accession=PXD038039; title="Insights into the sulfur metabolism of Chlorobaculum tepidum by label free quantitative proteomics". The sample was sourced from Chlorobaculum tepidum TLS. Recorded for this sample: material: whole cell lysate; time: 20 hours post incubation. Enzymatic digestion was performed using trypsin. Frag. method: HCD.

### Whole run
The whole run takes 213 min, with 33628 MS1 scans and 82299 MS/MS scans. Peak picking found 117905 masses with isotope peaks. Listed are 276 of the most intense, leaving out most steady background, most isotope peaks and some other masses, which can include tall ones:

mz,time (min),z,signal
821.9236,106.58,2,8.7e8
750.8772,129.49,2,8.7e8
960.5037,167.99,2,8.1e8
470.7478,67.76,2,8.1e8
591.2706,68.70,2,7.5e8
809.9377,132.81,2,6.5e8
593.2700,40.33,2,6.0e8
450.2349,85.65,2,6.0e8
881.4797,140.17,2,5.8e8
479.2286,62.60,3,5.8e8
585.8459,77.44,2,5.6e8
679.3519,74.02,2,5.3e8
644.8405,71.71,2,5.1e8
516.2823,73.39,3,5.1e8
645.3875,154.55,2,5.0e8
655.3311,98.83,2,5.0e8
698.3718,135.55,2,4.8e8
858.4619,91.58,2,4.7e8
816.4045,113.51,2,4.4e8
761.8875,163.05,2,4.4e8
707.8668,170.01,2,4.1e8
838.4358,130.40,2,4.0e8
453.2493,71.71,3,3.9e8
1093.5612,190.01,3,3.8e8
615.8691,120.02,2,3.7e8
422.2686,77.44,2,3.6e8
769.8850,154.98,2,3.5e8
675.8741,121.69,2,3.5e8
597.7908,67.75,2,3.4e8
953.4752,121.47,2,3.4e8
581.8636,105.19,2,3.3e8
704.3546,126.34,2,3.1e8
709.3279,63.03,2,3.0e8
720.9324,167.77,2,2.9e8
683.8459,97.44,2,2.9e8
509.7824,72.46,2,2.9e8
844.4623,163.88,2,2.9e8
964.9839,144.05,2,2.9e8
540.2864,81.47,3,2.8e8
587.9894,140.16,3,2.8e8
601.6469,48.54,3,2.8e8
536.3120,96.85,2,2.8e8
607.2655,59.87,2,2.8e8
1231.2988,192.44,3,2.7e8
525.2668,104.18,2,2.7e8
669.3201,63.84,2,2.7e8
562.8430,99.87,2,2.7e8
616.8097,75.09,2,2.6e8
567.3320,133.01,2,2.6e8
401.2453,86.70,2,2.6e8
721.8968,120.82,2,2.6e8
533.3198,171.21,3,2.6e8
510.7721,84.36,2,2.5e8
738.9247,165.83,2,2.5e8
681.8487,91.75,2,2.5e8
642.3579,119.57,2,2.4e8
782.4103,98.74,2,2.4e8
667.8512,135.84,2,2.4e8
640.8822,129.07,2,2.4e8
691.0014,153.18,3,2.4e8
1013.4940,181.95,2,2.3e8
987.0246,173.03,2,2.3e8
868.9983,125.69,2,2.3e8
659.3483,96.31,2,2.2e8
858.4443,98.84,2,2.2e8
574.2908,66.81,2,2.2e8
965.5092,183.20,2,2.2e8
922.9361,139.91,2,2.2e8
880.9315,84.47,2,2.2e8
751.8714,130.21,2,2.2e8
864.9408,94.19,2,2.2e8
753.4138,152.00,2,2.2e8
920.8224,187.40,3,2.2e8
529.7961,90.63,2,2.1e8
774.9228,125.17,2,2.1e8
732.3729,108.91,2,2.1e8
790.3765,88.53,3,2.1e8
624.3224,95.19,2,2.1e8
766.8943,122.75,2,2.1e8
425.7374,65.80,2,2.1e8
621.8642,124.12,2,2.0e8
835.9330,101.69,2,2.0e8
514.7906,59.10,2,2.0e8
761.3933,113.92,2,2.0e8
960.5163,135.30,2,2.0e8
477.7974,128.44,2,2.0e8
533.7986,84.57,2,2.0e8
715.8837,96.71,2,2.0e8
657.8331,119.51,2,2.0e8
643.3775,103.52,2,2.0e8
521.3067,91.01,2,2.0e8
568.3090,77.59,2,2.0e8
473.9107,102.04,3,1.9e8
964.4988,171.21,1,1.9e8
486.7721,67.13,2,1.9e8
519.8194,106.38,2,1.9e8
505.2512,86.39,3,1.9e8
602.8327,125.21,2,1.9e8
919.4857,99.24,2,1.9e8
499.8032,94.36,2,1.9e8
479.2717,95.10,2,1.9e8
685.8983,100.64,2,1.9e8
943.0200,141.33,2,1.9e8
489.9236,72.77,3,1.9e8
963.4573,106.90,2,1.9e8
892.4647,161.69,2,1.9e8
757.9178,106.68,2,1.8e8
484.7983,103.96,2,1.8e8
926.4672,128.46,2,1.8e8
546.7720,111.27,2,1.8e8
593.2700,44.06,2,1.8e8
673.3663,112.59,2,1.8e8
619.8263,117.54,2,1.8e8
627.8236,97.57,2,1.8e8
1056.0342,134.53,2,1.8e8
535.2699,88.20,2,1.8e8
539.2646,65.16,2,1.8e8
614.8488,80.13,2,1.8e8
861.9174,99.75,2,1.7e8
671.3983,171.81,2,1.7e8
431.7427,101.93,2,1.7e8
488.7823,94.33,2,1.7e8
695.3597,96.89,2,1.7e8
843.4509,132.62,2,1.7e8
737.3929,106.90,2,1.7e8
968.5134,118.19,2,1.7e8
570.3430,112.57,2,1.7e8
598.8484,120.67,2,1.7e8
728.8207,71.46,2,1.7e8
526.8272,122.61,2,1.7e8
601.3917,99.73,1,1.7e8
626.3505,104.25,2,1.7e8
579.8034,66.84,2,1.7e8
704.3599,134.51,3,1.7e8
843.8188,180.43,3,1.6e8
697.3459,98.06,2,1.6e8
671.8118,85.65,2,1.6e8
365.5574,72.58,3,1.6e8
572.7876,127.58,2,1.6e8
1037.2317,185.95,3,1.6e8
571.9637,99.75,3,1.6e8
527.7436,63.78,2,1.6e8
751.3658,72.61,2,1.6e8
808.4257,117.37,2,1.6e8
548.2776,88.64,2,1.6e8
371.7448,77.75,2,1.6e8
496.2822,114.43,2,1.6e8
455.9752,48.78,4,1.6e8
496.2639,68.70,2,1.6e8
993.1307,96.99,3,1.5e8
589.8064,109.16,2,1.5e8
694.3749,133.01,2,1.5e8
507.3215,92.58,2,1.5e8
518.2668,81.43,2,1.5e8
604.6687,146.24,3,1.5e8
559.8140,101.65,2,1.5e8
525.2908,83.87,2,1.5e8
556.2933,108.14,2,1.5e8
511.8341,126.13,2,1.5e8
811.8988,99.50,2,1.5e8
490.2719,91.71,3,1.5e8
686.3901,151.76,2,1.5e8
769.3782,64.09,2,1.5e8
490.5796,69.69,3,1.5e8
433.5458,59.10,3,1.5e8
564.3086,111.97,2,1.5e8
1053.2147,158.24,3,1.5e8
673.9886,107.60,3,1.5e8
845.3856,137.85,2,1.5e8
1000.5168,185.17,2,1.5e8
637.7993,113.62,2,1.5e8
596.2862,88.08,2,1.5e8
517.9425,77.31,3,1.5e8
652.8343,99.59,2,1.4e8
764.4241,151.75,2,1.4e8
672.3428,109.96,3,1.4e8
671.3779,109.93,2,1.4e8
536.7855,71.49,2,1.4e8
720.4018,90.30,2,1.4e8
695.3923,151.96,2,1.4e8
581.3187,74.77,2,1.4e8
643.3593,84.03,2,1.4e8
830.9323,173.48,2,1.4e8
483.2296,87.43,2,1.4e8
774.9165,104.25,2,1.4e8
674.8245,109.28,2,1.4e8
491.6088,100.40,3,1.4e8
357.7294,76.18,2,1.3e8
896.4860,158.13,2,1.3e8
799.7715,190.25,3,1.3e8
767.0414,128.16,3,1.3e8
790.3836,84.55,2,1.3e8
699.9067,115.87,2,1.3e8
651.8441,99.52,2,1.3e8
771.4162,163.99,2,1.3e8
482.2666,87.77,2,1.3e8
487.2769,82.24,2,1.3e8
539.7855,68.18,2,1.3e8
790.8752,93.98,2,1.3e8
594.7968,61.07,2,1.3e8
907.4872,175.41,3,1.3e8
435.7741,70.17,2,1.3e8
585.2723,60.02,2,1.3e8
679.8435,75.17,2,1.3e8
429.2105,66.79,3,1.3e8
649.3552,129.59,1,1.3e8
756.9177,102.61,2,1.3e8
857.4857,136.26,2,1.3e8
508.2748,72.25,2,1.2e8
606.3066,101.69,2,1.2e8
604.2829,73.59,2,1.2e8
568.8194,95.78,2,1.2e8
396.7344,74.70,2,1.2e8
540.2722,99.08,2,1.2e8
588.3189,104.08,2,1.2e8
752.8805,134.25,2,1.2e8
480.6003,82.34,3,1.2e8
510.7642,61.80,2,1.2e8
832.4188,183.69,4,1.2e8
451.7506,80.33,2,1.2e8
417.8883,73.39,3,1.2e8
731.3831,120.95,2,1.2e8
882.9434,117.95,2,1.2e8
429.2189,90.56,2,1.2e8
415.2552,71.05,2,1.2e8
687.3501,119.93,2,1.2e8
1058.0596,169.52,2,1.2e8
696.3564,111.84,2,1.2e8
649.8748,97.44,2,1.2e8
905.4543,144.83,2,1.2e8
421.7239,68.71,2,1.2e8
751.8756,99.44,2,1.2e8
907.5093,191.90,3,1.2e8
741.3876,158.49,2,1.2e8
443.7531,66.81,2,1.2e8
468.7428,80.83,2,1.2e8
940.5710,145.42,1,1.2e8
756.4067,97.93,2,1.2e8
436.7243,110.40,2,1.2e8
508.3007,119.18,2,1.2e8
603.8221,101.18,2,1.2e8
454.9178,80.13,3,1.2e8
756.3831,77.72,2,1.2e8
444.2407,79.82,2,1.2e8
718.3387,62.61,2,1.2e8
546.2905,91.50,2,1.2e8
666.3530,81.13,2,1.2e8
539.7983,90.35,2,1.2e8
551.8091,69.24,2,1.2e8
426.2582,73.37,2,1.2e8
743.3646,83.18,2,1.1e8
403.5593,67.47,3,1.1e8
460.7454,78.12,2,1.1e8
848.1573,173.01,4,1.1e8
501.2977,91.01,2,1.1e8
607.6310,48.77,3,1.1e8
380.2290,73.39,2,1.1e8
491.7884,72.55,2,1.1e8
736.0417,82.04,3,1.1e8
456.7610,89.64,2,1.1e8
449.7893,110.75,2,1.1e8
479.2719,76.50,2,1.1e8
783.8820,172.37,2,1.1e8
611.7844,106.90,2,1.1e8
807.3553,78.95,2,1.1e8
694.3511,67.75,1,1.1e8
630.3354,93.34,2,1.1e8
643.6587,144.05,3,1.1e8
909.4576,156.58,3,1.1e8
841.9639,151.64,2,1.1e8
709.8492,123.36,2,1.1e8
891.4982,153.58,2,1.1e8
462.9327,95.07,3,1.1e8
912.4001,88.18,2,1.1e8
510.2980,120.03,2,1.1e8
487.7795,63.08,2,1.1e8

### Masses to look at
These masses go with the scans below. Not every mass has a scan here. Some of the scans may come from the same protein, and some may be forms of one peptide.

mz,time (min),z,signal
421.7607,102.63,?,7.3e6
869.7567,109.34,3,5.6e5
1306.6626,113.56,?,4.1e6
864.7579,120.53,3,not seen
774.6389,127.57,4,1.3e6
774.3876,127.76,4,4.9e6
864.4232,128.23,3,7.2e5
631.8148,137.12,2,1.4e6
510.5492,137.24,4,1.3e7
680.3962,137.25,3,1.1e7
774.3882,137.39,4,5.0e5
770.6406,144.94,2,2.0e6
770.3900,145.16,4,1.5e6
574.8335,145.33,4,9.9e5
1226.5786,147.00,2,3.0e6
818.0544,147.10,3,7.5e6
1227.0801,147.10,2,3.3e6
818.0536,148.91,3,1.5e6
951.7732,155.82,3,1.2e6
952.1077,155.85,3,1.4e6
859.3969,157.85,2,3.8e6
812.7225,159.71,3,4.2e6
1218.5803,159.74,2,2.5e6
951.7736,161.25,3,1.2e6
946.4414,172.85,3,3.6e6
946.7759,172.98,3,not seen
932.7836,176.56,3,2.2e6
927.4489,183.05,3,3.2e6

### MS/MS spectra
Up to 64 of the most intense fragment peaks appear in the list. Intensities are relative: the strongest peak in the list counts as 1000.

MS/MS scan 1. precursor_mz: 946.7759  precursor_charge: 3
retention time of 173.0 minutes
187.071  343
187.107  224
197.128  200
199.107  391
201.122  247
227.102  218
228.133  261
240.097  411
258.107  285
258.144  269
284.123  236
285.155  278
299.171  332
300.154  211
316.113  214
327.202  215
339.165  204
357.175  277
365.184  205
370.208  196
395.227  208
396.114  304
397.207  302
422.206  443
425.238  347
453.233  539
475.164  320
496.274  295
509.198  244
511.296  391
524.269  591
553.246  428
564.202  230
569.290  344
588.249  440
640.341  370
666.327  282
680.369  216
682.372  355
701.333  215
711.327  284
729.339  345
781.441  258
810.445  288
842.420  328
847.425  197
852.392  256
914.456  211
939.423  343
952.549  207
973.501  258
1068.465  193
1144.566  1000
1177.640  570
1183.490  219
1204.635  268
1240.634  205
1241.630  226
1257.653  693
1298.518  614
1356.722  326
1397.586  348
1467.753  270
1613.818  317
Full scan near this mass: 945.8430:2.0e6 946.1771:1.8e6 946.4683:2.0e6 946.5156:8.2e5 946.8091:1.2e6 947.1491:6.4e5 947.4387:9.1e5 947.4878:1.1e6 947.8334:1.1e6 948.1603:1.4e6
Interpreted peaks:
* 365.184 = y3 +SMK
* 422.206 = y4 +G
* 553.246 = y5 +M
* 666.327 = y6 +L
* 852.392 = y8 +GE
* 939.423 = y9 +S
* 1068.465 = y10 +E
* 1183.490 = y11 +D
* 1298.518 = y12 +D
* 1397.586 = y13 +V
* 258.107 = b2 +EQ
* 729.339 = b7
* 842.420 = b8 +I
* 240.097 = b2-H2O
* 711.327 = b7-H2O
* 300.154 = internal IGE
* 316.113 = internal GEE
Best match: EQADTIAIGEEVALVDDESGELMGSMK with an M+1 precursor - 99%
From: Sulfate adenylyltransferase (sat, Q8KE30)

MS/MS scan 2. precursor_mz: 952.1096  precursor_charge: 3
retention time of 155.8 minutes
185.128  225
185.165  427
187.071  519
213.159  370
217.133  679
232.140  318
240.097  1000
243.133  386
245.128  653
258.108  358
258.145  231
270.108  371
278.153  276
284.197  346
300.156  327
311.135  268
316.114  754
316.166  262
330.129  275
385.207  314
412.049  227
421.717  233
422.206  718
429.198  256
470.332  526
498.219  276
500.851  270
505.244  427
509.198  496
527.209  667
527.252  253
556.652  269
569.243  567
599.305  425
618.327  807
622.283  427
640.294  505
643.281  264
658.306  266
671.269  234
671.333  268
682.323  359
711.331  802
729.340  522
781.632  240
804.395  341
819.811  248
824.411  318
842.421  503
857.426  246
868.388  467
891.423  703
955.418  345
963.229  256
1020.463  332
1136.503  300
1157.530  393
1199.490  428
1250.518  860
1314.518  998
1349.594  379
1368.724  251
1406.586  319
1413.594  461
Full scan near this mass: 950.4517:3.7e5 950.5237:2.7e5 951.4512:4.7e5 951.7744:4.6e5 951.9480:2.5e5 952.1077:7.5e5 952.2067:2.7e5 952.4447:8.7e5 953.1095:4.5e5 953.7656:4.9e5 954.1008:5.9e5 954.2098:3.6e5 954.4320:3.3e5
Interpreted peaks:
* 278.153 = y2 +MK
* 422.206 = y4 +GS
* 569.243 = y5 +M(ox)
* 682.323 = y6 +L
* 868.388 = y8 +GE
* 955.418 = y9 +S
* 1199.490 = y11 +DE
* 1314.518 = y12 +D
* 1413.594 = y13 +V
* 258.108 = b2 +EQ
* 658.306 = b6
* 729.340 = b7 +A
* 842.421 = b8 +I
* 1157.530 = b11 +GEE
* 505.244 = y5-CH4SO
* 618.327 = y6-CH4SO
* 804.395 = y8-CH4SO
* 891.423 = y9-CH4SO
* 1020.463 = y10-CH4SO
* 1250.518 = y12-CH4SO
* 1349.594 = y13-CH4SO
* 240.097 = b2-H2O
* 311.135 = b3-H2O
* 527.209 = b5-H2O
* 640.294 = b6-H2O
* 711.331 = b7-H2O
* 824.411 = b8-H2O
* 284.197 = internal VAL
* 300.156 = internal IGE
* 316.114 = internal GEE
* 330.129 = internal VDD
* 429.198 = internal IGEE
Best match: EQADTIAIGEEVALVDDESGELM(ox)GSMK with an M+1 precursor - 99%
From: Sulfate adenylyltransferase (sat, Q8KE30)

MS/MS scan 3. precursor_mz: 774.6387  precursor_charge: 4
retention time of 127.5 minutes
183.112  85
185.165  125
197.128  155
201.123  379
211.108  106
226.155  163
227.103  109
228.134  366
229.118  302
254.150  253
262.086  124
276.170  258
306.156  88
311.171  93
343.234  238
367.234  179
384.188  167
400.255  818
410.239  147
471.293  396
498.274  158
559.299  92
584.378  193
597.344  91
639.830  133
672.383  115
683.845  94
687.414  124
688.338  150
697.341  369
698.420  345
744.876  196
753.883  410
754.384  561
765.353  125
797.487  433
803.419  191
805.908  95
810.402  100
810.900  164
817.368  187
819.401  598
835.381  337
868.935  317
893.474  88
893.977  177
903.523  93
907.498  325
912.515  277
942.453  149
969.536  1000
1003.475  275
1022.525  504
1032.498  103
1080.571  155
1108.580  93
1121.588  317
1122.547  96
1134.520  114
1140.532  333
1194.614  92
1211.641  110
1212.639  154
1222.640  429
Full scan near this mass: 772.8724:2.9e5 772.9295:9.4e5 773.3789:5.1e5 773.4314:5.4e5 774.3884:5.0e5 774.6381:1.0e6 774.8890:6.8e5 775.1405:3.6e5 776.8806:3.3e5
Interpreted peaks:
* 343.234 = y3 +PVK
* 400.255 = y4 +G
* 471.293 = y5 +A
* 584.378 = y6 +L
* 698.420 = y7 +N
* 797.487 = y8 +V
* 912.515 = y9 +D
* 969.536 = y10 +G
* 1211.641 = y12 +NQ
* 229.118 = b2 +EV
* 835.381 = b7
* 1003.475 = b9 +PA
* 1140.532 = b10 +H
* 697.341 = b13++ +PGV
* 753.883 = b14++ +L
* 819.401 = b15++ +M
* 868.935 = b16++ +V
* 942.453 = b17++ +M(ox)
* 1080.571 = y11-NH3
* 1194.614 = y12-NH3
* 211.108 = b2-H2O
* 817.368 = b7-H2O
* 688.338 = b13-H2O++
* 744.876 = b14-H2O++
* 810.402 = b15-H2O++
* 201.123 = a2
* 197.128 = internal PV
* 228.134 = internal NL
* 254.150 = internal PGV
* 262.086 = internal M(ox)N
* 276.170 = internal FK
* 306.156 = internal PAH
* 367.234 = internal PGVL
* 498.274 = internal PGVLM
* 559.299 = internal PAHPGV
* 597.344 = internal PGVLMV
* 754.384 = b14++ M+1
* 810.900 = b15-H2O++ M+1
* 1212.639 = y12 M+1
Best match: EVFKTDDPAHPGVLMVM(ox)NQGDVNLAGPVK with an M+1 precursor - 98%
From: Sulfate adenylyltransferase (sat, Q8KE30)

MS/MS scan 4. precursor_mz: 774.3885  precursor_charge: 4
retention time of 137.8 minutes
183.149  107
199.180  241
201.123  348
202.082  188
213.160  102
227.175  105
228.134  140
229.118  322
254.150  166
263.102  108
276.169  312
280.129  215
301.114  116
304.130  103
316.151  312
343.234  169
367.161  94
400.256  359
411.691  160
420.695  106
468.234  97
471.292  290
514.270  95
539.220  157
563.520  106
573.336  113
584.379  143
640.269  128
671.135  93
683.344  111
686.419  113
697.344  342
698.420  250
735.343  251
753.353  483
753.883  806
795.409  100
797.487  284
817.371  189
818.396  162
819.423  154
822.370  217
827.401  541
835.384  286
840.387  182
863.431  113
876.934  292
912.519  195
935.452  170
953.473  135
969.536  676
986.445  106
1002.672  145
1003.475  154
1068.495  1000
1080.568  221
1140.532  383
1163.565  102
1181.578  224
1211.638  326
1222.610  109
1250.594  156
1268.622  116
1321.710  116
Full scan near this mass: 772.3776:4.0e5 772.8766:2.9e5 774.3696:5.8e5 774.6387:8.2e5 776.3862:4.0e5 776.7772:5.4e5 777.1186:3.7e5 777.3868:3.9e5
Interpreted peaks:
* 343.234 = y3 +PVK
* 400.256 = y4 +G
* 471.292 = y5 +A
* 584.379 = y6 +L
* 698.420 = y7 +N
* 797.487 = y8 +V
* 912.519 = y9 +D
* 969.536 = y10 +G
* 1211.638 = y12 +NQ
* 229.118 = b2 +EV
* 835.384 = b7
* 1003.475 = b9 +PA
* 1140.532 = b10 +H
* 697.344 = b13++ +PGV
* 753.883 = b14++ +L
* 827.401 = b15++ +M(ox)
* 876.934 = b16++ +V
* 1080.568 = y11-NH3
* 817.371 = b7-H2O
* 986.445 = b9-NH3
* 818.396 = b15-H2O++
* 201.123 = a2
* 213.160 = internal VL
* 228.134 = internal NL
* 254.150 = internal PGV
* 276.169 = internal FK
* 301.114 = internal QGD
* 514.270 = internal PGVLM(ox)
Best match: EVFKTDDPAHPGVLM(ox)VMNQGDVNLAGPVK - 99%
From: Sulfate adenylyltransferase (sat, Q8KE30)

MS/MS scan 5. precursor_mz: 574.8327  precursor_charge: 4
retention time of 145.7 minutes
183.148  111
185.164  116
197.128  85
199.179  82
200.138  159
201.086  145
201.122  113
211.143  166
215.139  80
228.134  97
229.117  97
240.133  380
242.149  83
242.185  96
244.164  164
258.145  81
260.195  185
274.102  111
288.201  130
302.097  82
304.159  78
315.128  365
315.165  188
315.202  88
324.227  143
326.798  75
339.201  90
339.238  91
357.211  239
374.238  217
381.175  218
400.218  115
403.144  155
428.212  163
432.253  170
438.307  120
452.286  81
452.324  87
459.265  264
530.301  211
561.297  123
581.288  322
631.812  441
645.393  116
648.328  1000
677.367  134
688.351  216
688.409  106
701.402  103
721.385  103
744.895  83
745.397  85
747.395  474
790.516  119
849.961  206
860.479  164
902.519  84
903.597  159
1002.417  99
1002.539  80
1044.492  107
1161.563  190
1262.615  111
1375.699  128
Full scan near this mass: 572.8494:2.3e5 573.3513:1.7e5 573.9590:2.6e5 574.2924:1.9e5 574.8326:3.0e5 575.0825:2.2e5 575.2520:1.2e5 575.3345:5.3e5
Interpreted peaks:
* 304.159 = y2 +ER
* 432.253 = y3 +K
* 561.297 = y4 +E
* 648.328 = y5 +S
* 747.395 = y6 +V
* 860.479 = y7 +L
* 1161.563 = y10 +GDE
* 581.288 = y10++
* 1262.615 = y11 +T
* 631.812 = y11++
* 1375.699 = y12 +L
* 688.351 = y12++
* 744.895 = y13++ +L
* 849.961 = y15++ +PL
* 258.145 = b2 +EK
* 357.211 = b3 +V
* 240.133 = b2-H2O
* 339.201 = b3-H2O
* 452.286 = b4-H2O
* 790.516 = b7-H2O
* 903.597 = b8-H2O
* 645.393 = b12-H2O++
* 183.148 = internal PL-CO
* 197.128 = internal LT-H2O
* 211.143 = internal PL
* 215.139 = internal LT
* 242.185 = internal LK
* 274.102 = internal TGD
* 302.097 = internal GDE
* 324.227 = internal PLL
* 339.238 = internal LKP
* 403.144 = internal TGDE
* 438.307 = internal VLKP
* 452.324 = internal LKPL
* 745.397 = y13++ M+1
Best match: EKVLKPLLLTGDELVSEKER - 99%
From: Sulfate adenylyltransferase (sat, Q8KE30)

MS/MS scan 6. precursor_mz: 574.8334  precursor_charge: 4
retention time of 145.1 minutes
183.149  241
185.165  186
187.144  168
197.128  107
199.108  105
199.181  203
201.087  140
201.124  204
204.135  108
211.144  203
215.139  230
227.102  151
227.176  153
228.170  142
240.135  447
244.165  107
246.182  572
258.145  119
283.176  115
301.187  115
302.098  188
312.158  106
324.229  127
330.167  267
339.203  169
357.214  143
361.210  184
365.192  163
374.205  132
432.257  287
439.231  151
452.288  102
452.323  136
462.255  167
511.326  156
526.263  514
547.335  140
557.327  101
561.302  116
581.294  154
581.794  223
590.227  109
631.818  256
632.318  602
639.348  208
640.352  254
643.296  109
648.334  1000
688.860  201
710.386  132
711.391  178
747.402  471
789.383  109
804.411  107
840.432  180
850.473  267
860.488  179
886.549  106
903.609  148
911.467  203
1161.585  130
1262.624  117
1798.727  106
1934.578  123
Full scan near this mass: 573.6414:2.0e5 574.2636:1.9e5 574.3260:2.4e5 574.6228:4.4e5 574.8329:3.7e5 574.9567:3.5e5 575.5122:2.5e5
The same precursor as scan 5. The peaks in common include that scan's y4, y5, y6, y7, y10, y10++, y11 and y11++.
Interpreted peaks:
* 432.257 = y3 +KER
* 561.302 = y4 +E
* 648.334 = y5 +S
* 747.402 = y6 +V
* 374.205 = y6++
* 860.488 = y7 +L
* 1161.585 = y10 +GDE
* 581.294 = y10++
* 1262.624 = y11 +T
* 631.818 = y11++
* 258.145 = b2 +EK
* 357.214 = b3 +V
* 240.135 = b2-H2O
* 339.203 = b3-H2O
* 452.288 = b4-H2O
* 903.609 = b8-H2O
* 302.098 = internal GDE
* 324.229 = internal PLL
* 452.323 = internal LKPL
Best match: EKVLKPLLLTGDELVSEKER - 90%
From: Sulfate adenylyltransferase (sat, Q8KE30)
Looks chimeric with: GLPMNEAVAEAISYTR (3+, m/z 574.62): y3 439.231, y4 526.263, y5 639.348, y6 710.386

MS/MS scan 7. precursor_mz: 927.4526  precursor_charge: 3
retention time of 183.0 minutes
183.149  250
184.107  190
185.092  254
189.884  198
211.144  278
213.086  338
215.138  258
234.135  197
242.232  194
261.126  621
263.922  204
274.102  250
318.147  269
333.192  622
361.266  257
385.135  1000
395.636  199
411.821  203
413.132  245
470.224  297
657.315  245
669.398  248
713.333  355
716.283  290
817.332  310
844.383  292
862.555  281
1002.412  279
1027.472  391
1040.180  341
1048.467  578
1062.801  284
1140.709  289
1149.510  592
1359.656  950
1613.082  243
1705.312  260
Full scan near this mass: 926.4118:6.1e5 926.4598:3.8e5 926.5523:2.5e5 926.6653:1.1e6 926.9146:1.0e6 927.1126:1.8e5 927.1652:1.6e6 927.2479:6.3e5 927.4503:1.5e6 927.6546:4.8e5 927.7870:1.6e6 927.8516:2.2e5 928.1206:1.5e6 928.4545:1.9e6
Interpreted peaks:
* 333.192 = y2 +WK
* 713.333 = y6
* 844.383 = y7 +M
* 1048.467 = y9 +GF
* 1149.510 = y10 +T
* 1359.656 = y12 +PL
* 213.086 = b2-H2O
* 385.135 = b4-H2O
* 274.102 = internal TGD
* 318.147 = internal M(ox)LG
Best match: ETGDLIM(ox)LGIGGFTPLTGFMGHADWK - 60%; else another sequence or form - 40%
From: Sulfate adenylyltransferase (sat, Q8KE30), if the peptide is right

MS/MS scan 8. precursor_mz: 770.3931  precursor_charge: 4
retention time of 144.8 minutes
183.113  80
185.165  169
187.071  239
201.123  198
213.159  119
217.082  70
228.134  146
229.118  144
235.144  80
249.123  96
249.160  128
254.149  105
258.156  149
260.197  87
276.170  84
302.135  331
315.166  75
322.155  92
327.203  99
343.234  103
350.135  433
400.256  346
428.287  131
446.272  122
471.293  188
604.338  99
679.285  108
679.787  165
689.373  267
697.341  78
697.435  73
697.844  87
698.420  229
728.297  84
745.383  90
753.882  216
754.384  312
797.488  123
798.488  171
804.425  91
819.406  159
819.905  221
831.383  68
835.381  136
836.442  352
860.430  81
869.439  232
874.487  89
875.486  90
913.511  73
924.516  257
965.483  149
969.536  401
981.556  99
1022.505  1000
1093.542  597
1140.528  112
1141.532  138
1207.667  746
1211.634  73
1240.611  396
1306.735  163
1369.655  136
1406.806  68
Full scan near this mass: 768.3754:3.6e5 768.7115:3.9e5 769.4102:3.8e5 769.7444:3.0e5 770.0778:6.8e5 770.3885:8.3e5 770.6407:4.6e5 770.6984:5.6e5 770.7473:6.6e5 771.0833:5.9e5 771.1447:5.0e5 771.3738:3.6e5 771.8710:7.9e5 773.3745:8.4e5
Relative to scan 4, this peptide measures about 15.98 Da lighter. Shared peaks include that scan's b14++, y3, y4, y5, y7, y8, y10 and y12. Moved by the same mass, divided by the ion's charge: scan 4's b15++ to 819.406.
Interpreted peaks:
* 343.234 = y3 +PVK
* 400.256 = y4 +G
* 471.293 = y5 +A
* 698.420 = y7 +NL
* 797.488 = y8 +V
* 969.536 = y10 +GD
* 1211.634 = y12 +NQ
* 229.118 = b2 +EV
* 835.381 = b7
* 1140.528 = b10 +PAH
* 697.341 = b13++ +PGV
* 753.882 = b14++ +L
* 819.406 = b15++ +M
* 1141.532 = b21++
* 860.430 = b16-NH3++
* 201.123 = a2
* 254.149 = internal PGV
* 327.203 = internal VNL
* 697.844 = b13++ M+1
* 754.384 = b14++ M+1
* 819.905 = b15++ M+1
Best match: EVFKTDDPAHPGVLMVMNQGDVNLAGPVK - 90%
From: Sulfate adenylyltransferase (sat, Q8KE30)
Looks chimeric with: TAEFAGEFGWALSR (2+, m/z 771.37): b3 302.135, y4 446.272, y6 689.373, y7 836.442, y8 965.483, y9 1022.505, y10 1093.542, y11 1240.611, y12 1369.655

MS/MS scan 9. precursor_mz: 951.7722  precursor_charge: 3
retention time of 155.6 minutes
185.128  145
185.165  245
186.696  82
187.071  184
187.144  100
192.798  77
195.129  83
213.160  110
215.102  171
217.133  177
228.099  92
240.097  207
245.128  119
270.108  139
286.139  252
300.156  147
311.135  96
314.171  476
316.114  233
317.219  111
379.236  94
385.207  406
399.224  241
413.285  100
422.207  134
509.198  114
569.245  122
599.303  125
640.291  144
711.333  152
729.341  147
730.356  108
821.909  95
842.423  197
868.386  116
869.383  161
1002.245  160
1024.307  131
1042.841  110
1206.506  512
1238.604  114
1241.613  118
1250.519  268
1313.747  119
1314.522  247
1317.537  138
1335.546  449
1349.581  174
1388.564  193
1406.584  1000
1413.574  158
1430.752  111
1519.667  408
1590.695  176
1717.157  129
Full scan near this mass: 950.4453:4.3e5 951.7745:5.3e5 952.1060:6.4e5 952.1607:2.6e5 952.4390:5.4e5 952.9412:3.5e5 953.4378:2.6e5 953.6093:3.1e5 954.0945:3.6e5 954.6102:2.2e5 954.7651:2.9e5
Interpreted peaks:
* 422.207 = y4
* 569.245 = y5 +M(ox)
* 868.386 = y8 +GEL
* 1314.522 = y12
* 1413.574 = y13 +V
* 729.341 = b7
* 842.423 = b8 +I
* 1250.519 = y12-CH4SO
* 1349.581 = y13-CH4SO
* 240.097 = b2-H2O
* 311.135 = b3-H2O
* 640.291 = b6-H2O
* 711.333 = b7-H2O
* 1238.604 = b12-H2O
Best match: EQADTIAIGEEVALVDDESGELM(ox)GSMK - 90%
From: Sulfate adenylyltransferase (sat, Q8KE30)

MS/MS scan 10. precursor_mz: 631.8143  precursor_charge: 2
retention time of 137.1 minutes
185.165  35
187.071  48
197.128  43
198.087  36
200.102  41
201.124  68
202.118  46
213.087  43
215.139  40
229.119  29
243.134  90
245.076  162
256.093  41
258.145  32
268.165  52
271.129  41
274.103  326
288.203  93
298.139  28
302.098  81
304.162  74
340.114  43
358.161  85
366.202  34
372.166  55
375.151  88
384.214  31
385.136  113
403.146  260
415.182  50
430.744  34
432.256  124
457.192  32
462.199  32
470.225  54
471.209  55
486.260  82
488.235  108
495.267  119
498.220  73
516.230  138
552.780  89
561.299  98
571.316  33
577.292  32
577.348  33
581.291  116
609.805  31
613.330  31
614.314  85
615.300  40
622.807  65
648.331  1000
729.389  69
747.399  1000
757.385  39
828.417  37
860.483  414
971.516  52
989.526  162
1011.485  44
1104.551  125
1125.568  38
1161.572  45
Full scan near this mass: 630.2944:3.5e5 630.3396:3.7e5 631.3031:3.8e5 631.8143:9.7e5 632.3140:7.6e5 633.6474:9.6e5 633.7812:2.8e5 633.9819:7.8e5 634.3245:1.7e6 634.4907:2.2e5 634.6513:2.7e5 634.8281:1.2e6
Against scan 5, this peptide measures about 1033.69 Da lighter. The peaks in common include scan 5's y2, y3, y4, y5, y6, y7, y10 and y10++.
Interpreted peaks:
* 304.162 = y2 +ER
* 432.256 = y3 +K
* 561.299 = y4 +E
* 648.331 = y5 +S
* 747.399 = y6 +V
* 860.483 = y7 +L
* 430.744 = y7++
* 989.526 = y8 +E
* 495.267 = y8++
* 1104.551 = y9 +D
* 552.780 = y9++
* 1161.572 = y10 +G
* 581.291 = y10++
* 274.103 = b3 +TGD
* 403.146 = b4 +E
* 516.230 = b5 +L
* 615.300 = b6 +V
* 729.389 = y6-H2O
* 971.516 = y8-H2O
* 486.260 = y8-H2O++
* 256.093 = b3-H2O
* 385.136 = b4-H2O
* 498.220 = b5-H2O
* 375.151 = a4
* 488.235 = a5
* 622.807 = parent-H2O++
* 215.139 = internal EL-CO
* 243.134 = internal EL
* 245.076 = internal DE
* 258.145 = internal EK
* 302.098 = internal GDE
* 358.161 = internal DEL
* 415.182 = internal GDEL
Best match: TGDELVSEKER - 99%
From: Sulfate adenylyltransferase (sat, Q8KE30)

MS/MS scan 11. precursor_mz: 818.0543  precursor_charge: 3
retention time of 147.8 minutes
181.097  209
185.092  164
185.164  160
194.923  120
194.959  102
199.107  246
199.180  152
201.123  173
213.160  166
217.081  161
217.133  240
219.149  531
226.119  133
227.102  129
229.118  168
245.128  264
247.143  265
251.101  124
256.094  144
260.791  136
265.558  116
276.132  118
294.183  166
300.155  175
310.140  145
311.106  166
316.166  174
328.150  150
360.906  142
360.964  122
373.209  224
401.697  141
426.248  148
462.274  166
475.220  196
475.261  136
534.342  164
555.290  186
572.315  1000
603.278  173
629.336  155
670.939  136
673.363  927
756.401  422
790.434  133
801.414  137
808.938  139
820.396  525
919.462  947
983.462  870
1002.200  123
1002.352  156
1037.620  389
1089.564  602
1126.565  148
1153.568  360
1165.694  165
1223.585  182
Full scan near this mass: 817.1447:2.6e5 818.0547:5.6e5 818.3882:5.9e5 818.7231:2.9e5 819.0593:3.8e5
Interpreted peaks:
* 475.261 = y4
* 572.315 = y5 +P
* 673.363 = y6 +T
* 820.396 = y7 +M(ox)
* 983.462 = y8 +Y
* 1153.568 = y10 +GI
* 247.143 = b2 +VF
* 555.290 = y5-NH3
* 756.401 = y7-CH4SO
* 401.697 = y7-H2O++
* 919.462 = y8-CH4SO
* 1089.564 = y10-CH4SO
* 316.166 = b3-H2O
* 219.149 = a2
* 276.132 = internal FAG
* 310.140 = internal PTE-H2O
* 328.150 = internal PTE
* 475.220 = internal FPTE
* 603.278 = internal PTEFAG
Best match: VFSEGSFPTEFAGIYM(ox)TPAQTR - 90%
From: Sulfate adenylyltransferase (sat, Q8KE30)

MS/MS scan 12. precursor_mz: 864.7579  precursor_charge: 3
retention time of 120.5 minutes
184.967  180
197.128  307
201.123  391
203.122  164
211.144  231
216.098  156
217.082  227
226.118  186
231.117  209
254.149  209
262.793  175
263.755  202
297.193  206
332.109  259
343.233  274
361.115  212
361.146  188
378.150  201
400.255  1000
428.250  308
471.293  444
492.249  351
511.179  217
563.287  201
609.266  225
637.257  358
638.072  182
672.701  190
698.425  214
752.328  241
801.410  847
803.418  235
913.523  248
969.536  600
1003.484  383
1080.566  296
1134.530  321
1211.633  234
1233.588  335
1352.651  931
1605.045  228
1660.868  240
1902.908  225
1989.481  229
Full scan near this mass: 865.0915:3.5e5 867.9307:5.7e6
Interpreted peaks:
* 343.233 = y3 +PVK
* 400.255 = y4 +G
* 471.293 = y5 +A
* 698.425 = y7 +NL
* 969.536 = y10 +GDV
* 1211.633 = y12 +NQ
* 217.082 = b2 +TD
* 332.109 = b3 +D
* 637.257 = b6 +PAH
* 1003.484 = b10
* 1134.530 = b11 +M
* 1233.588 = b12 +V
* 1080.566 = y11-NH3
* 609.266 = a6
* 226.118 = internal AGP
* 254.149 = internal PGV
* 378.150 = internal MVM(ox)
Best match: TDDPAHPGVLMVM(ox)NQGDVNLAGPVK with an M+1 precursor - 98%
From: Sulfate adenylyltransferase (sat, Q8KE30)

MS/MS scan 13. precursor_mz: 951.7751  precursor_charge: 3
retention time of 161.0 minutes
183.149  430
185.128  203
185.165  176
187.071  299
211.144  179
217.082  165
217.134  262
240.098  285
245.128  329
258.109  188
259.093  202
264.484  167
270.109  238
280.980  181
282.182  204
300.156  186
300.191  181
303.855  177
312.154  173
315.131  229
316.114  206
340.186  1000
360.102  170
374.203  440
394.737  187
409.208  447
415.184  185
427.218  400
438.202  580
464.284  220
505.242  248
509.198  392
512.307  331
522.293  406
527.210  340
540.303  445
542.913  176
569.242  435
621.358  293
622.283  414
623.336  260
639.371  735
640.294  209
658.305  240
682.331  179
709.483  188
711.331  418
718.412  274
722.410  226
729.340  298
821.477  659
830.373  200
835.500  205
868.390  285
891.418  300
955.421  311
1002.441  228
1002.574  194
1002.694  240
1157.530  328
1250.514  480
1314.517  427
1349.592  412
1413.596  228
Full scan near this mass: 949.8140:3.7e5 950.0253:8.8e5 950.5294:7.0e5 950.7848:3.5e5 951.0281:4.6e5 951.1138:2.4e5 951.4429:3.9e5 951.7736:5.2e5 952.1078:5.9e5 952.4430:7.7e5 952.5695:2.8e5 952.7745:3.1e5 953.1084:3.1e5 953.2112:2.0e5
The same precursor as scan 9, but 5 min later. A modification may sit on another residue here, which would move the fragments between the two sites. Shared peaks include scan 9's b7, y5, y8, y12 and y13.
Interpreted peaks:
* 438.202 = y4
* 569.242 = y5 +M
* 682.331 = y6 +L
* 868.390 = y8 +GE
* 955.421 = y9 +S
* 1314.517 = y12 +DDE
* 1413.596 = y13 +V
* 258.109 = b2 +EQ
* 658.305 = b6
* 729.340 = b7 +A
* 1157.530 = b11
* 374.203 = y4-CH4SO
* 505.242 = y5-CH4SO
* 891.418 = y9-CH4SO
* 1250.514 = y12-CH4SO
* 1349.592 = y13-CH4SO
* 240.098 = b2-H2O
* 527.210 = b5-H2O
* 640.294 = b6-H2O
* 711.331 = b7-H2O
* 300.156 = internal IGE
* 315.131 = internal QAD
* 316.114 = internal GEE
* 360.102 = internal DDE
* 415.184 = internal GEEV
Best match: EQADTIAIGEEVALVDDESGELMGSM(ox)K - 90%
From: Sulfate adenylyltransferase (sat, Q8KE30)

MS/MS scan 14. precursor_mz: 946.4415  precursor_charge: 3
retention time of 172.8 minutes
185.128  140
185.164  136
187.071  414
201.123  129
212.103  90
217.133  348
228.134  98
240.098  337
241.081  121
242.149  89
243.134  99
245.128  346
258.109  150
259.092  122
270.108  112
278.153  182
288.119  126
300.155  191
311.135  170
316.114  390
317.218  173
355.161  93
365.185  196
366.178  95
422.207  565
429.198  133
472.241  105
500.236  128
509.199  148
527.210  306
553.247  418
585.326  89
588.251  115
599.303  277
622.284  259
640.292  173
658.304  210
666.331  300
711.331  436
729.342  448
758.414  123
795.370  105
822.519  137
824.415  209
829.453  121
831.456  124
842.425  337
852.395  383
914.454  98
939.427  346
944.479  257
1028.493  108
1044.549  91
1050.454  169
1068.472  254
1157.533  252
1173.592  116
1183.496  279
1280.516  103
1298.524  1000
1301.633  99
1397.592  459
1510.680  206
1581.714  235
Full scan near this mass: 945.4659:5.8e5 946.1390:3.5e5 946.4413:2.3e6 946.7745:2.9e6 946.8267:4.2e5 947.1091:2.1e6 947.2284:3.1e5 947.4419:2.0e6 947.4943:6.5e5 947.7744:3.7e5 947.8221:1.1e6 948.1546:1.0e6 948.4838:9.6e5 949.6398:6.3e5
Compared with scan 9, the neutral mass is about 15.99 Da lighter. Shared peaks include that scan's b7, b8 and y4. Shifted by that mass: that scan's y5 to 553.247, y8 to 852.395, y12 to 1298.524, y13 to 1397.592.
Interpreted peaks:
* 278.153 = y2 +MK
* 365.185 = y3 +S
* 422.207 = y4 +G
* 553.247 = y5 +M
* 666.331 = y6 +L
* 795.370 = y7 +E
* 852.395 = y8 +G
* 939.427 = y9 +S
* 1068.472 = y10 +E
* 1183.496 = y11 +D
* 1298.524 = y12 +D
* 1397.592 = y13 +V
* 1510.680 = y14 +L
* 1581.714 = y15 +A
* 258.109 = b2 +EQ
* 658.304 = b6
* 729.342 = b7 +A
* 842.425 = b8 +I
* 1028.493 = b10 +GE
* 1157.533 = b11 +E
* 1050.454 = y10-H2O
* 1280.516 = y12-H2O
* 240.098 = b2-H2O
* 241.081 = b2-NH3
* 311.135 = b3-H2O
* 527.210 = b5-H2O
* 640.292 = b6-H2O
* 711.331 = b7-H2O
* 824.415 = b8-H2O
* 185.128 = internal IA
* 187.071 = internal AD
* 242.149 = internal AIG
* 243.134 = internal EL
* 259.092 = internal EE
* 270.108 = internal ADT-H2O
* 288.119 = internal ADT
* 300.155 = internal IGE
* 316.114 = internal GEE
* 429.198 = internal IGEE
Best match: EQADTIAIGEEVALVDDESGELMGSMK - 99%
From: Sulfate adenylyltransferase (sat, Q8KE30)
Looks chimeric with: ATGRPLIISTGM(ox)STMEEVDAAVNELGR (3+, m/z 945.47): y7 758.414, b8 822.519, y8 829.453, y9 944.479, y12 1301.633

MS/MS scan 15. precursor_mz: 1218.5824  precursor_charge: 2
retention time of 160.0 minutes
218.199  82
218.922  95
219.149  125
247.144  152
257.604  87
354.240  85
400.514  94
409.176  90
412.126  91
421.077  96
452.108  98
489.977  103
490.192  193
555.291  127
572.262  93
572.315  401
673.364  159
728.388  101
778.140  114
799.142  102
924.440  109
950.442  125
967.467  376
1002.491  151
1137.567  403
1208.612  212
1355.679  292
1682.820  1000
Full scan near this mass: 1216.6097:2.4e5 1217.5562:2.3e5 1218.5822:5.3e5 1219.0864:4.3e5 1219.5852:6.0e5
Relative to scan 11, this peptide measures about 15.99 Da lighter. Shared peaks include that scan's b2, y5 and y6. Moved by the same mass: scan 11's y8 to 967.467, y10 to 1137.567.
Interpreted peaks:
* 572.315 = y5
* 673.364 = y6 +T
* 967.467 = y8 +YM
* 1137.567 = y10 +GI
* 1208.612 = y11 +A
* 1355.679 = y12 +F
* 1682.820 = y15 +PTE
* 247.144 = b2 +VF
* 555.291 = y5-NH3
* 950.442 = y8-NH3
* 219.149 = a2
Best match: VFSEGSFPTEFAGIYMTPAQTR - 90%
From: Sulfate adenylyltransferase (sat, Q8KE30)

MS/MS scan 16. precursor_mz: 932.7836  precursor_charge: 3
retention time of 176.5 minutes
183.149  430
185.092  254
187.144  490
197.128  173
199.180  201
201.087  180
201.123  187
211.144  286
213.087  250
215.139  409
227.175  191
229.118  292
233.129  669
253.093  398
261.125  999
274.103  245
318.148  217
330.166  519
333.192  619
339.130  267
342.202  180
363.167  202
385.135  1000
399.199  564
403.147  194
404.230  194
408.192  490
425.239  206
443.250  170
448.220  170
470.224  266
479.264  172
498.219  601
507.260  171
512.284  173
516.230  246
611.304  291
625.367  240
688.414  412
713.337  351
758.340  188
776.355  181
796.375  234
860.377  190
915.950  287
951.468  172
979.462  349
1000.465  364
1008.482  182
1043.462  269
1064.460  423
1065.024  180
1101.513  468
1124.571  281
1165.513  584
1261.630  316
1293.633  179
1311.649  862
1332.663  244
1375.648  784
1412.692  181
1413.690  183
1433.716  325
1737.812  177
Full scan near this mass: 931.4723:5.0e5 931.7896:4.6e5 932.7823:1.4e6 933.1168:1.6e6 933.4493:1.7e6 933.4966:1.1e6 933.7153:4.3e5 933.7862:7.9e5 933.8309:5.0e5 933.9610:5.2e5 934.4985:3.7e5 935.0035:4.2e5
Interpreted peaks:
* 333.192 = y2 +WK
* 448.220 = y3 +D
* 713.337 = y6 +GHA
* 860.377 = y7 +M(ox)
* 1064.460 = y9 +GF
* 1165.513 = y10 +T
* 1375.648 = y12 +PL
* 1737.812 = y16
* 403.147 = b4
* 516.230 = b5 +L
* 776.355 = b7 +IM(ox)
* 796.375 = y7-CH4SO
* 1000.465 = y9-CH4SO
* 1101.513 = y10-CH4SO
* 1311.649 = y12-CH4SO
* 1412.692 = y13-CH4SO
* 213.087 = b2-H2O
* 385.135 = b4-H2O
* 498.219 = b5-H2O
* 611.304 = b6-H2O
* 758.340 = b7-H2O
* 274.103 = internal TGD
* 318.148 = internal M(ox)LG
* 342.202 = internal DLI
* 363.167 = internal GGFT
* 1413.690 = y13-CH4SO M+1
Best match: ETGDLIM(ox)LGIGGFTPLTGFM(ox)GHADWK - 90%
From: Sulfate adenylyltransferase (sat, Q8KE30)

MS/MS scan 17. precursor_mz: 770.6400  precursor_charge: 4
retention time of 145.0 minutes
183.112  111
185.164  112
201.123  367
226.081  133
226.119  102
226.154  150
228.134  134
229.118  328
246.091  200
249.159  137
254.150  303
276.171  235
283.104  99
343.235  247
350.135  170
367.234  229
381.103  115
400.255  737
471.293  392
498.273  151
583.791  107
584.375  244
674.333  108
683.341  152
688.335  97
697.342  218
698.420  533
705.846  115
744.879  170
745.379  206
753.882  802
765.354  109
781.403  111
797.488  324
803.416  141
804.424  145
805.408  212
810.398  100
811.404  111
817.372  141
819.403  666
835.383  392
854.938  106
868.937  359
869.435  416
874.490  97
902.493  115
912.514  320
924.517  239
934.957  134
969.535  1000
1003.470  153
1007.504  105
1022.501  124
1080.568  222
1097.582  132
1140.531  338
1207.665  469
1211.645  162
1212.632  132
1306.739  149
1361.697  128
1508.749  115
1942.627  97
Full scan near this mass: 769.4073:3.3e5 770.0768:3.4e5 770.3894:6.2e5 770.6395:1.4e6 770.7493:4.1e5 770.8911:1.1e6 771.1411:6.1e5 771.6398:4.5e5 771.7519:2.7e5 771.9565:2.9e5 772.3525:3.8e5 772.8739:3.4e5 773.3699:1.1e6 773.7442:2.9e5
Interpreted peaks:
* 343.235 = y3 +PVK
* 400.255 = y4 +G
* 471.293 = y5 +A
* 584.375 = y6 +L
* 698.420 = y7 +N
* 797.488 = y8 +V
* 912.514 = y9 +D
* 969.535 = y10 +G
* 1211.645 = y12 +NQ
* 229.118 = b2 +EV
* 835.383 = b7
* 1003.470 = b9 +PA
* 1140.531 = b10 +H
* 697.342 = b13++ +PGV
* 753.882 = b14++ +L
* 819.403 = b15++ +M
* 868.937 = b16++ +V
* 1080.568 = y11-NH3
* 817.372 = b7-H2O
* 688.335 = b13-H2O++
* 744.879 = b14-H2O++
* 810.398 = b15-H2O++
* 201.123 = a2
* 226.119 = internal AGP
* 228.134 = internal NL
* 246.091 = internal MN
* 254.150 = internal PGV
* 276.171 = internal FK
* 367.234 = internal PGVL
* 498.273 = internal PGVLM
* 745.379 = b14-H2O++ M+1
* 869.435 = b16++ M+1
Best match: EVFKTDDPAHPGVLMVMNQGDVNLAGPVK with an M+1 precursor - 98%
From: Sulfate adenylyltransferase (sat, Q8KE30)

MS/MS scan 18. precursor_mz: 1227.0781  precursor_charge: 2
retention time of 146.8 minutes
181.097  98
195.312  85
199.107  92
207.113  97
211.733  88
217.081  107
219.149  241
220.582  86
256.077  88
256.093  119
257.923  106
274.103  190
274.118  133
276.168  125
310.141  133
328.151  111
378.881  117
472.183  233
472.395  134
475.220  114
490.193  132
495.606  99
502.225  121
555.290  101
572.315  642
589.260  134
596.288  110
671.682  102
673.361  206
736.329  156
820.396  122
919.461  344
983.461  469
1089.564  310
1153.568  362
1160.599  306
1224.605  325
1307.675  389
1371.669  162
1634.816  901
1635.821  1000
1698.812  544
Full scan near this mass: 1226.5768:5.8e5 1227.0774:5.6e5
Interpreted peaks:
* 276.168 = y2 +TR
* 572.315 = y5 +PAQ
* 673.361 = y6 +T
* 820.396 = y7 +M(ox)
* 983.461 = y8 +Y
* 1153.568 = y10 +GI
* 1224.605 = y11 +A
* 1371.669 = y12 +F
* 1698.812 = y15 +PTE
* 555.290 = y5-NH3
* 919.461 = y8-CH4SO
* 1089.564 = y10-CH4SO
* 1160.599 = y11-CH4SO
* 1307.675 = y12-CH4SO
* 1634.816 = y15-CH4SO
* 502.225 = b5-H2O
* 589.260 = b6-H2O
* 736.329 = b7-H2O
* 219.149 = a2
* 256.093 = internal SEG-H2O
* 274.103 = internal SEG
* 310.141 = internal PTE-H2O
* 328.151 = internal PTE
* 475.220 = internal FPTE
* 1635.821 = y15-CH4SO M+1
Best match: VFSEGSFPTEFAGIYM(ox)TPAQTR with an M+1 precursor - 90%
From: Sulfate adenylyltransferase (sat, Q8KE30)

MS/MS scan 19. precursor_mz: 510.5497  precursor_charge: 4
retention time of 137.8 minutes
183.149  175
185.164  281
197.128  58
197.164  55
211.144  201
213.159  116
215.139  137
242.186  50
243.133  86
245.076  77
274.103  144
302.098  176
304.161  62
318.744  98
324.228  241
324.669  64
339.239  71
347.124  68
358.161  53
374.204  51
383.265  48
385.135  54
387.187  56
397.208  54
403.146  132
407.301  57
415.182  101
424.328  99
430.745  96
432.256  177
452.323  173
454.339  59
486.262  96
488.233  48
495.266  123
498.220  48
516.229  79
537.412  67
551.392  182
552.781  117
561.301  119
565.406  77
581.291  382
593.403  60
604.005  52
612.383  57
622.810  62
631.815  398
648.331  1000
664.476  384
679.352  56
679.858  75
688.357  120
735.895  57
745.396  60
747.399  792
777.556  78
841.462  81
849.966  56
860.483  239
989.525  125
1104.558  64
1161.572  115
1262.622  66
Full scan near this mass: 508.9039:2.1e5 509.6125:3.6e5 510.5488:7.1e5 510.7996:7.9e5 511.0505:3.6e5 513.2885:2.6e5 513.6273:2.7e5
Compared with scan 5, the neutral mass is about 257.13 Da lighter. The peaks in common include scan 5's y6, y7, y10, y10++, y11, y11++, y12++ and y15++.
Interpreted peaks:
* 304.161 = y2 +ER
* 432.256 = y3 +K
* 561.301 = y4 +E
* 648.331 = y5 +S
* 324.669 = y5++
* 747.399 = y6 +V
* 374.204 = y6++
* 860.483 = y7 +L
* 430.745 = y7++
* 989.525 = y8 +E
* 495.266 = y8++
* 1104.558 = y9 +D
* 552.781 = y9++
* 1161.572 = y10 +G
* 581.291 = y10++
* 1262.622 = y11 +T
* 631.815 = y11++
* 688.357 = y12++ +L
* 849.966 = y15++ +PLL
* 213.159 = b2 +VL
* 551.392 = b5 +KPL
* 664.476 = b6 +L
* 777.556 = b7 +L
* 486.262 = y8-H2O++
* 622.810 = y11-H2O++
* 679.352 = y12-H2O++
* 735.895 = y13-H2O++
* 841.462 = y15-NH3++
* 324.228 = b3-NH3
* 211.144 = b4-NH3++
* 185.164 = a2
* 197.128 = internal LT-H2O
* 215.139 = internal LT
* 242.186 = internal LK
* 243.133 = internal EL
* 245.076 = internal DE
* 274.103 = internal TGD
* 302.098 = internal GDE
* 339.239 = internal LKP
* 358.161 = internal DEL
* 387.187 = internal EKE
* 403.146 = internal TGDE
* 415.182 = internal GDEL
* 452.323 = internal LKPL
* 679.858 = y12-H2O++ M+1
Best match: VLKPLLLTGDELVSEKER - 99%
From: Sulfate adenylyltransferase (sat, Q8KE30)

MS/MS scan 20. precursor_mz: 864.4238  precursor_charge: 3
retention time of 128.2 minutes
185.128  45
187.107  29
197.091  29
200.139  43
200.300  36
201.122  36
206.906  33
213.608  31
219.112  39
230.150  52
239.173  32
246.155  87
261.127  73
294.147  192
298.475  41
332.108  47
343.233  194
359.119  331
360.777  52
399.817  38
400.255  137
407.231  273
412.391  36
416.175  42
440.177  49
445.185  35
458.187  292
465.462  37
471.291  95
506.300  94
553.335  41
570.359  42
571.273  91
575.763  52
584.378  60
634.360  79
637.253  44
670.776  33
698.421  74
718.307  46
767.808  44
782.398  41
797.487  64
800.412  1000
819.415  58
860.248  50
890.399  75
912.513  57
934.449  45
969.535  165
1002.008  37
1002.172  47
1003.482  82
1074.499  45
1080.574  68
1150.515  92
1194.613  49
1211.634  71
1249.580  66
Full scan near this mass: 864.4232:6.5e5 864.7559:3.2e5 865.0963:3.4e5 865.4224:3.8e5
Against scan 4, this peptide measures about 503.28 Da lighter. Shared peaks include that scan's y4, y5, y6, y7, y8, y9, y10 and y12. Shifted by that mass, divided by the ion's charge: that scan's b7 to 332.108 (b3 here), b10 to 637.253 (b6 here), b15++ to 575.763 (b11++ here).
Interpreted peaks:
* 343.233 = y3 +PVK
* 400.255 = y4 +G
* 471.291 = y5 +A
* 584.378 = y6 +L
* 698.421 = y7 +N
* 797.487 = y8 +V
* 912.513 = y9 +D
* 969.535 = y10 +G
* 1211.634 = y12 +NQ
* 332.108 = b3 +TDD
* 637.253 = b6 +PAH
* 890.399 = b9 +PGV
* 1003.482 = b10 +L
* 1150.515 = b11 +M(ox)
* 575.763 = b11++
* 1249.580 = b12 +V
* 1080.574 = y11-NH3
* 1194.613 = y12-NH3
Best match: TDDPAHPGVLM(ox)VMNQGDVNLAGPVK - 99%
From: Sulfate adenylyltransferase (sat, Q8KE30)

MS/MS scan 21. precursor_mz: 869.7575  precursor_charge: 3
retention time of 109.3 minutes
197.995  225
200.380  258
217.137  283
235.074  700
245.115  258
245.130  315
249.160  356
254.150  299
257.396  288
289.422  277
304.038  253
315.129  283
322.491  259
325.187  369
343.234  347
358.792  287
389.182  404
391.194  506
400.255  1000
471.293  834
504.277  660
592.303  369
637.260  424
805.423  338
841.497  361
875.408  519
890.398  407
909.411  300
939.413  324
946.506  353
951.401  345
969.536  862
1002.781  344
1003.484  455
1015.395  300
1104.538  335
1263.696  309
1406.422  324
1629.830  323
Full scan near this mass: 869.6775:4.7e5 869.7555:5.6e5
Relative to scan 20, this peptide measures about 16.00 Da heavier. The peaks in common include scan 20's b6, b9, b10, y3, y4, y5 and y10.
Interpreted peaks:
* 343.234 = y3 +PVK
* 400.255 = y4 +G
* 471.293 = y5 +A
* 969.536 = y10
* 637.260 = b6
* 890.398 = b9 +PGV
* 1003.484 = b10 +L
* 254.150 = internal PGV
* 325.187 = internal AGPV
Best match: TDDPAHPGVLM(ox)VM(ox)NQGDVNLAGPVK - 90%
From: Sulfate adenylyltransferase (sat, Q8KE30)

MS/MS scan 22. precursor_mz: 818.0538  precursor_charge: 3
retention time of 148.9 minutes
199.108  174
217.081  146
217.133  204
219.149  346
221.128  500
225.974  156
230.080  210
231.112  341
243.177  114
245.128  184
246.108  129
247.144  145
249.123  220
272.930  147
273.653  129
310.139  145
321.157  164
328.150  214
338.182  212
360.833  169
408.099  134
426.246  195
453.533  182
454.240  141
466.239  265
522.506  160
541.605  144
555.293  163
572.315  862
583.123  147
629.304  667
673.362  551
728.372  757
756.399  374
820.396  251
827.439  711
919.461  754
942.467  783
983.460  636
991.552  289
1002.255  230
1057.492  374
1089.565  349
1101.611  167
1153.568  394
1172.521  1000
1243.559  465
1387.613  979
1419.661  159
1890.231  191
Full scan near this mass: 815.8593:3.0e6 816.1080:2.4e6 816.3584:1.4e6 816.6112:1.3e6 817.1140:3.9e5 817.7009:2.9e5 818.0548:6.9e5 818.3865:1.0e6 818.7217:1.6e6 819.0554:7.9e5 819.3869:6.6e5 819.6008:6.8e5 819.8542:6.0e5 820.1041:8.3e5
The same precursor as scan 11. Recurring here: that scan's b2, y5, y6, y7, y8 and y10.
Interpreted peaks:
* 572.315 = y5
* 673.362 = y6 +T
* 820.396 = y7 +M(ox)
* 983.460 = y8 +Y
* 1153.568 = y10 +GI
* 247.144 = b2 +VF
* 555.293 = y5-NH3
* 756.399 = y7-CH4SO
* 919.461 = y8-CH4SO
* 1089.565 = y10-CH4SO
* 219.149 = a2
* 310.139 = internal PTE-H2O
* 328.150 = internal PTE
Best match: VFSEGSFPTEFAGIYM(ox)TPAQTR - 90%
From: Sulfate adenylyltransferase (sat, Q8KE30)

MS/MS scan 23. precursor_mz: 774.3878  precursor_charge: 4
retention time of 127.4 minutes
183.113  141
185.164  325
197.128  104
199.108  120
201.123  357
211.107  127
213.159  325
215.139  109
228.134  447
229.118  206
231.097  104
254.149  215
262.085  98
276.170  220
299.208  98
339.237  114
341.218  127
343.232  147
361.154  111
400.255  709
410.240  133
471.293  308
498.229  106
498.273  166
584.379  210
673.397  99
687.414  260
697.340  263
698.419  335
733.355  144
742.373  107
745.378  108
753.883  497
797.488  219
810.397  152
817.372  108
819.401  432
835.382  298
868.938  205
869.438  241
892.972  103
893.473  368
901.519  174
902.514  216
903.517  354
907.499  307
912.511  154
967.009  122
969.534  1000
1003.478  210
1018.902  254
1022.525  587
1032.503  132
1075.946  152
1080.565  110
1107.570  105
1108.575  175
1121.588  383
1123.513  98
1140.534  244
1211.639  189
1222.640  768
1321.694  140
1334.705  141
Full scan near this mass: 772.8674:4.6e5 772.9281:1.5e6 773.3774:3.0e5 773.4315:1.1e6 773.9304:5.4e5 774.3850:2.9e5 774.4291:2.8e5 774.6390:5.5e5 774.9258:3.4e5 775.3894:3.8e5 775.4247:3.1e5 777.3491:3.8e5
The same precursor as scan 4, but 10 min earlier. A modification may sit on another residue here, which would move the fragments between the two sites. Recurring here: that scan's y4, y5, y6, y7, y8, y9, y10 and y12.
Interpreted peaks:
* 343.232 = y3 +PVK
* 400.255 = y4 +G
* 471.293 = y5 +A
* 584.379 = y6 +L
* 698.419 = y7 +N
* 797.488 = y8 +V
* 912.511 = y9 +D
* 969.534 = y10 +G
* 1211.639 = y12 +NQ
* 229.118 = b2 +EV
* 835.382 = b7
* 1003.478 = b9 +PA
* 1140.534 = b10 +H
* 697.340 = b13++ +PGV
* 753.883 = b14++ +L
* 819.401 = b15++ +M
* 868.938 = b16++ +V
* 1080.565 = y11-NH3
* 211.107 = b2-H2O
* 817.372 = b7-H2O
* 1123.513 = b10-NH3
* 810.397 = b15-H2O++
* 201.123 = a2
* 185.164 = internal VL-CO
* 197.128 = internal PV
* 213.159 = internal VL
* 228.134 = internal NL
* 254.149 = internal PGV
* 262.085 = internal M(ox)N
* 276.170 = internal FK
* 361.154 = internal VM(ox)N
* 498.273 = internal PGVLM
* 869.438 = b16++ M+1
Best match: EVFKTDDPAHPGVLMVM(ox)NQGDVNLAGPVK - 98%
From: Sulfate adenylyltransferase (sat, Q8KE30)

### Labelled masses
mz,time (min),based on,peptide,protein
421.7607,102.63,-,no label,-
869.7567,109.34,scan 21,TDDPAHPGVLM(ox)VM(ox)NQGDVNLAGPVK,sat
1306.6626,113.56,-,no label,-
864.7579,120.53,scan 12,TDDPAHPGVLMVM(ox)NQGDVNLAGPVK with an M+1 precursor,sat
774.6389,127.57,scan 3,EVFKTDDPAHPGVLMVM(ox)NQGDVNLAGPVK with an M+1 precursor,sat
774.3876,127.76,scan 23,EVFKTDDPAHPGVLMVM(ox)NQGDVNLAGPVK,sat
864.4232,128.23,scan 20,TDDPAHPGVLM(ox)VMNQGDVNLAGPVK,sat
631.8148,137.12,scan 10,TGDELVSEKER,sat
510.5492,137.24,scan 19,VLKPLLLTGDELVSEKER,sat
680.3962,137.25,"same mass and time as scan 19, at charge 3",VLKPLLLTGDELVSEKER,sat
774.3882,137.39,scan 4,EVFKTDDPAHPGVLM(ox)VMNQGDVNLAGPVK,sat
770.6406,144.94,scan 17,EVFKTDDPAHPGVLMVMNQGDVNLAGPVK with an M+1 precursor,sat
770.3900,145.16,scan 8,EVFKTDDPAHPGVLMVMNQGDVNLAGPVK,sat
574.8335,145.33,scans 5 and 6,EKVLKPLLLTGDELVSEKER,sat
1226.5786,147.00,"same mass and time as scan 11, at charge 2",VFSEGSFPTEFAGIYM(ox)TPAQTR,sat
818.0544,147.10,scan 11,VFSEGSFPTEFAGIYM(ox)TPAQTR,sat
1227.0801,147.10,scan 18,VFSEGSFPTEFAGIYM(ox)TPAQTR with an M+1 precursor,sat
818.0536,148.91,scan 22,VFSEGSFPTEFAGIYM(ox)TPAQTR,sat
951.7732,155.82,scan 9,EQADTIAIGEEVALVDDESGELM(ox)GSMK,sat
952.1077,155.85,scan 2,EQADTIAIGEEVALVDDESGELM(ox)GSMK with an M+1 precursor,sat
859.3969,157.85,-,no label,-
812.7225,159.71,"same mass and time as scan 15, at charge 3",VFSEGSFPTEFAGIYMTPAQTR,sat
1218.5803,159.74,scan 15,VFSEGSFPTEFAGIYMTPAQTR,sat
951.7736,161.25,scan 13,EQADTIAIGEEVALVDDESGELMGSM(ox)K,sat
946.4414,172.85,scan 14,EQADTIAIGEEVALVDDESGELMGSMK,sat
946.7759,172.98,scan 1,EQADTIAIGEEVALVDDESGELMGSMK with an M+1 precursor,sat
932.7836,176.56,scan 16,ETGDLIM(ox)LGIGGFTPLTGFM(ox)GHADWK,sat
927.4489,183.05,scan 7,ETGDLIM(ox)LGIGGFTPLTGFMGHADWK (uncertain),"sat, if the peptide is right"

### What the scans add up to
- Scans 1, 2, 3, 4, 5, 6, 8, 9, 10, 11, 12, 13, 14, 15, 16, 17, 18, 19, 20, 21, 22 and 23: 8 peptides of Sulfate adenylyltransferase (sat, Q8KE30). These scans cover residues 10-29, 42-67, 92-118 and 133-183 of its 404 residues. Scan 7 may belong here too.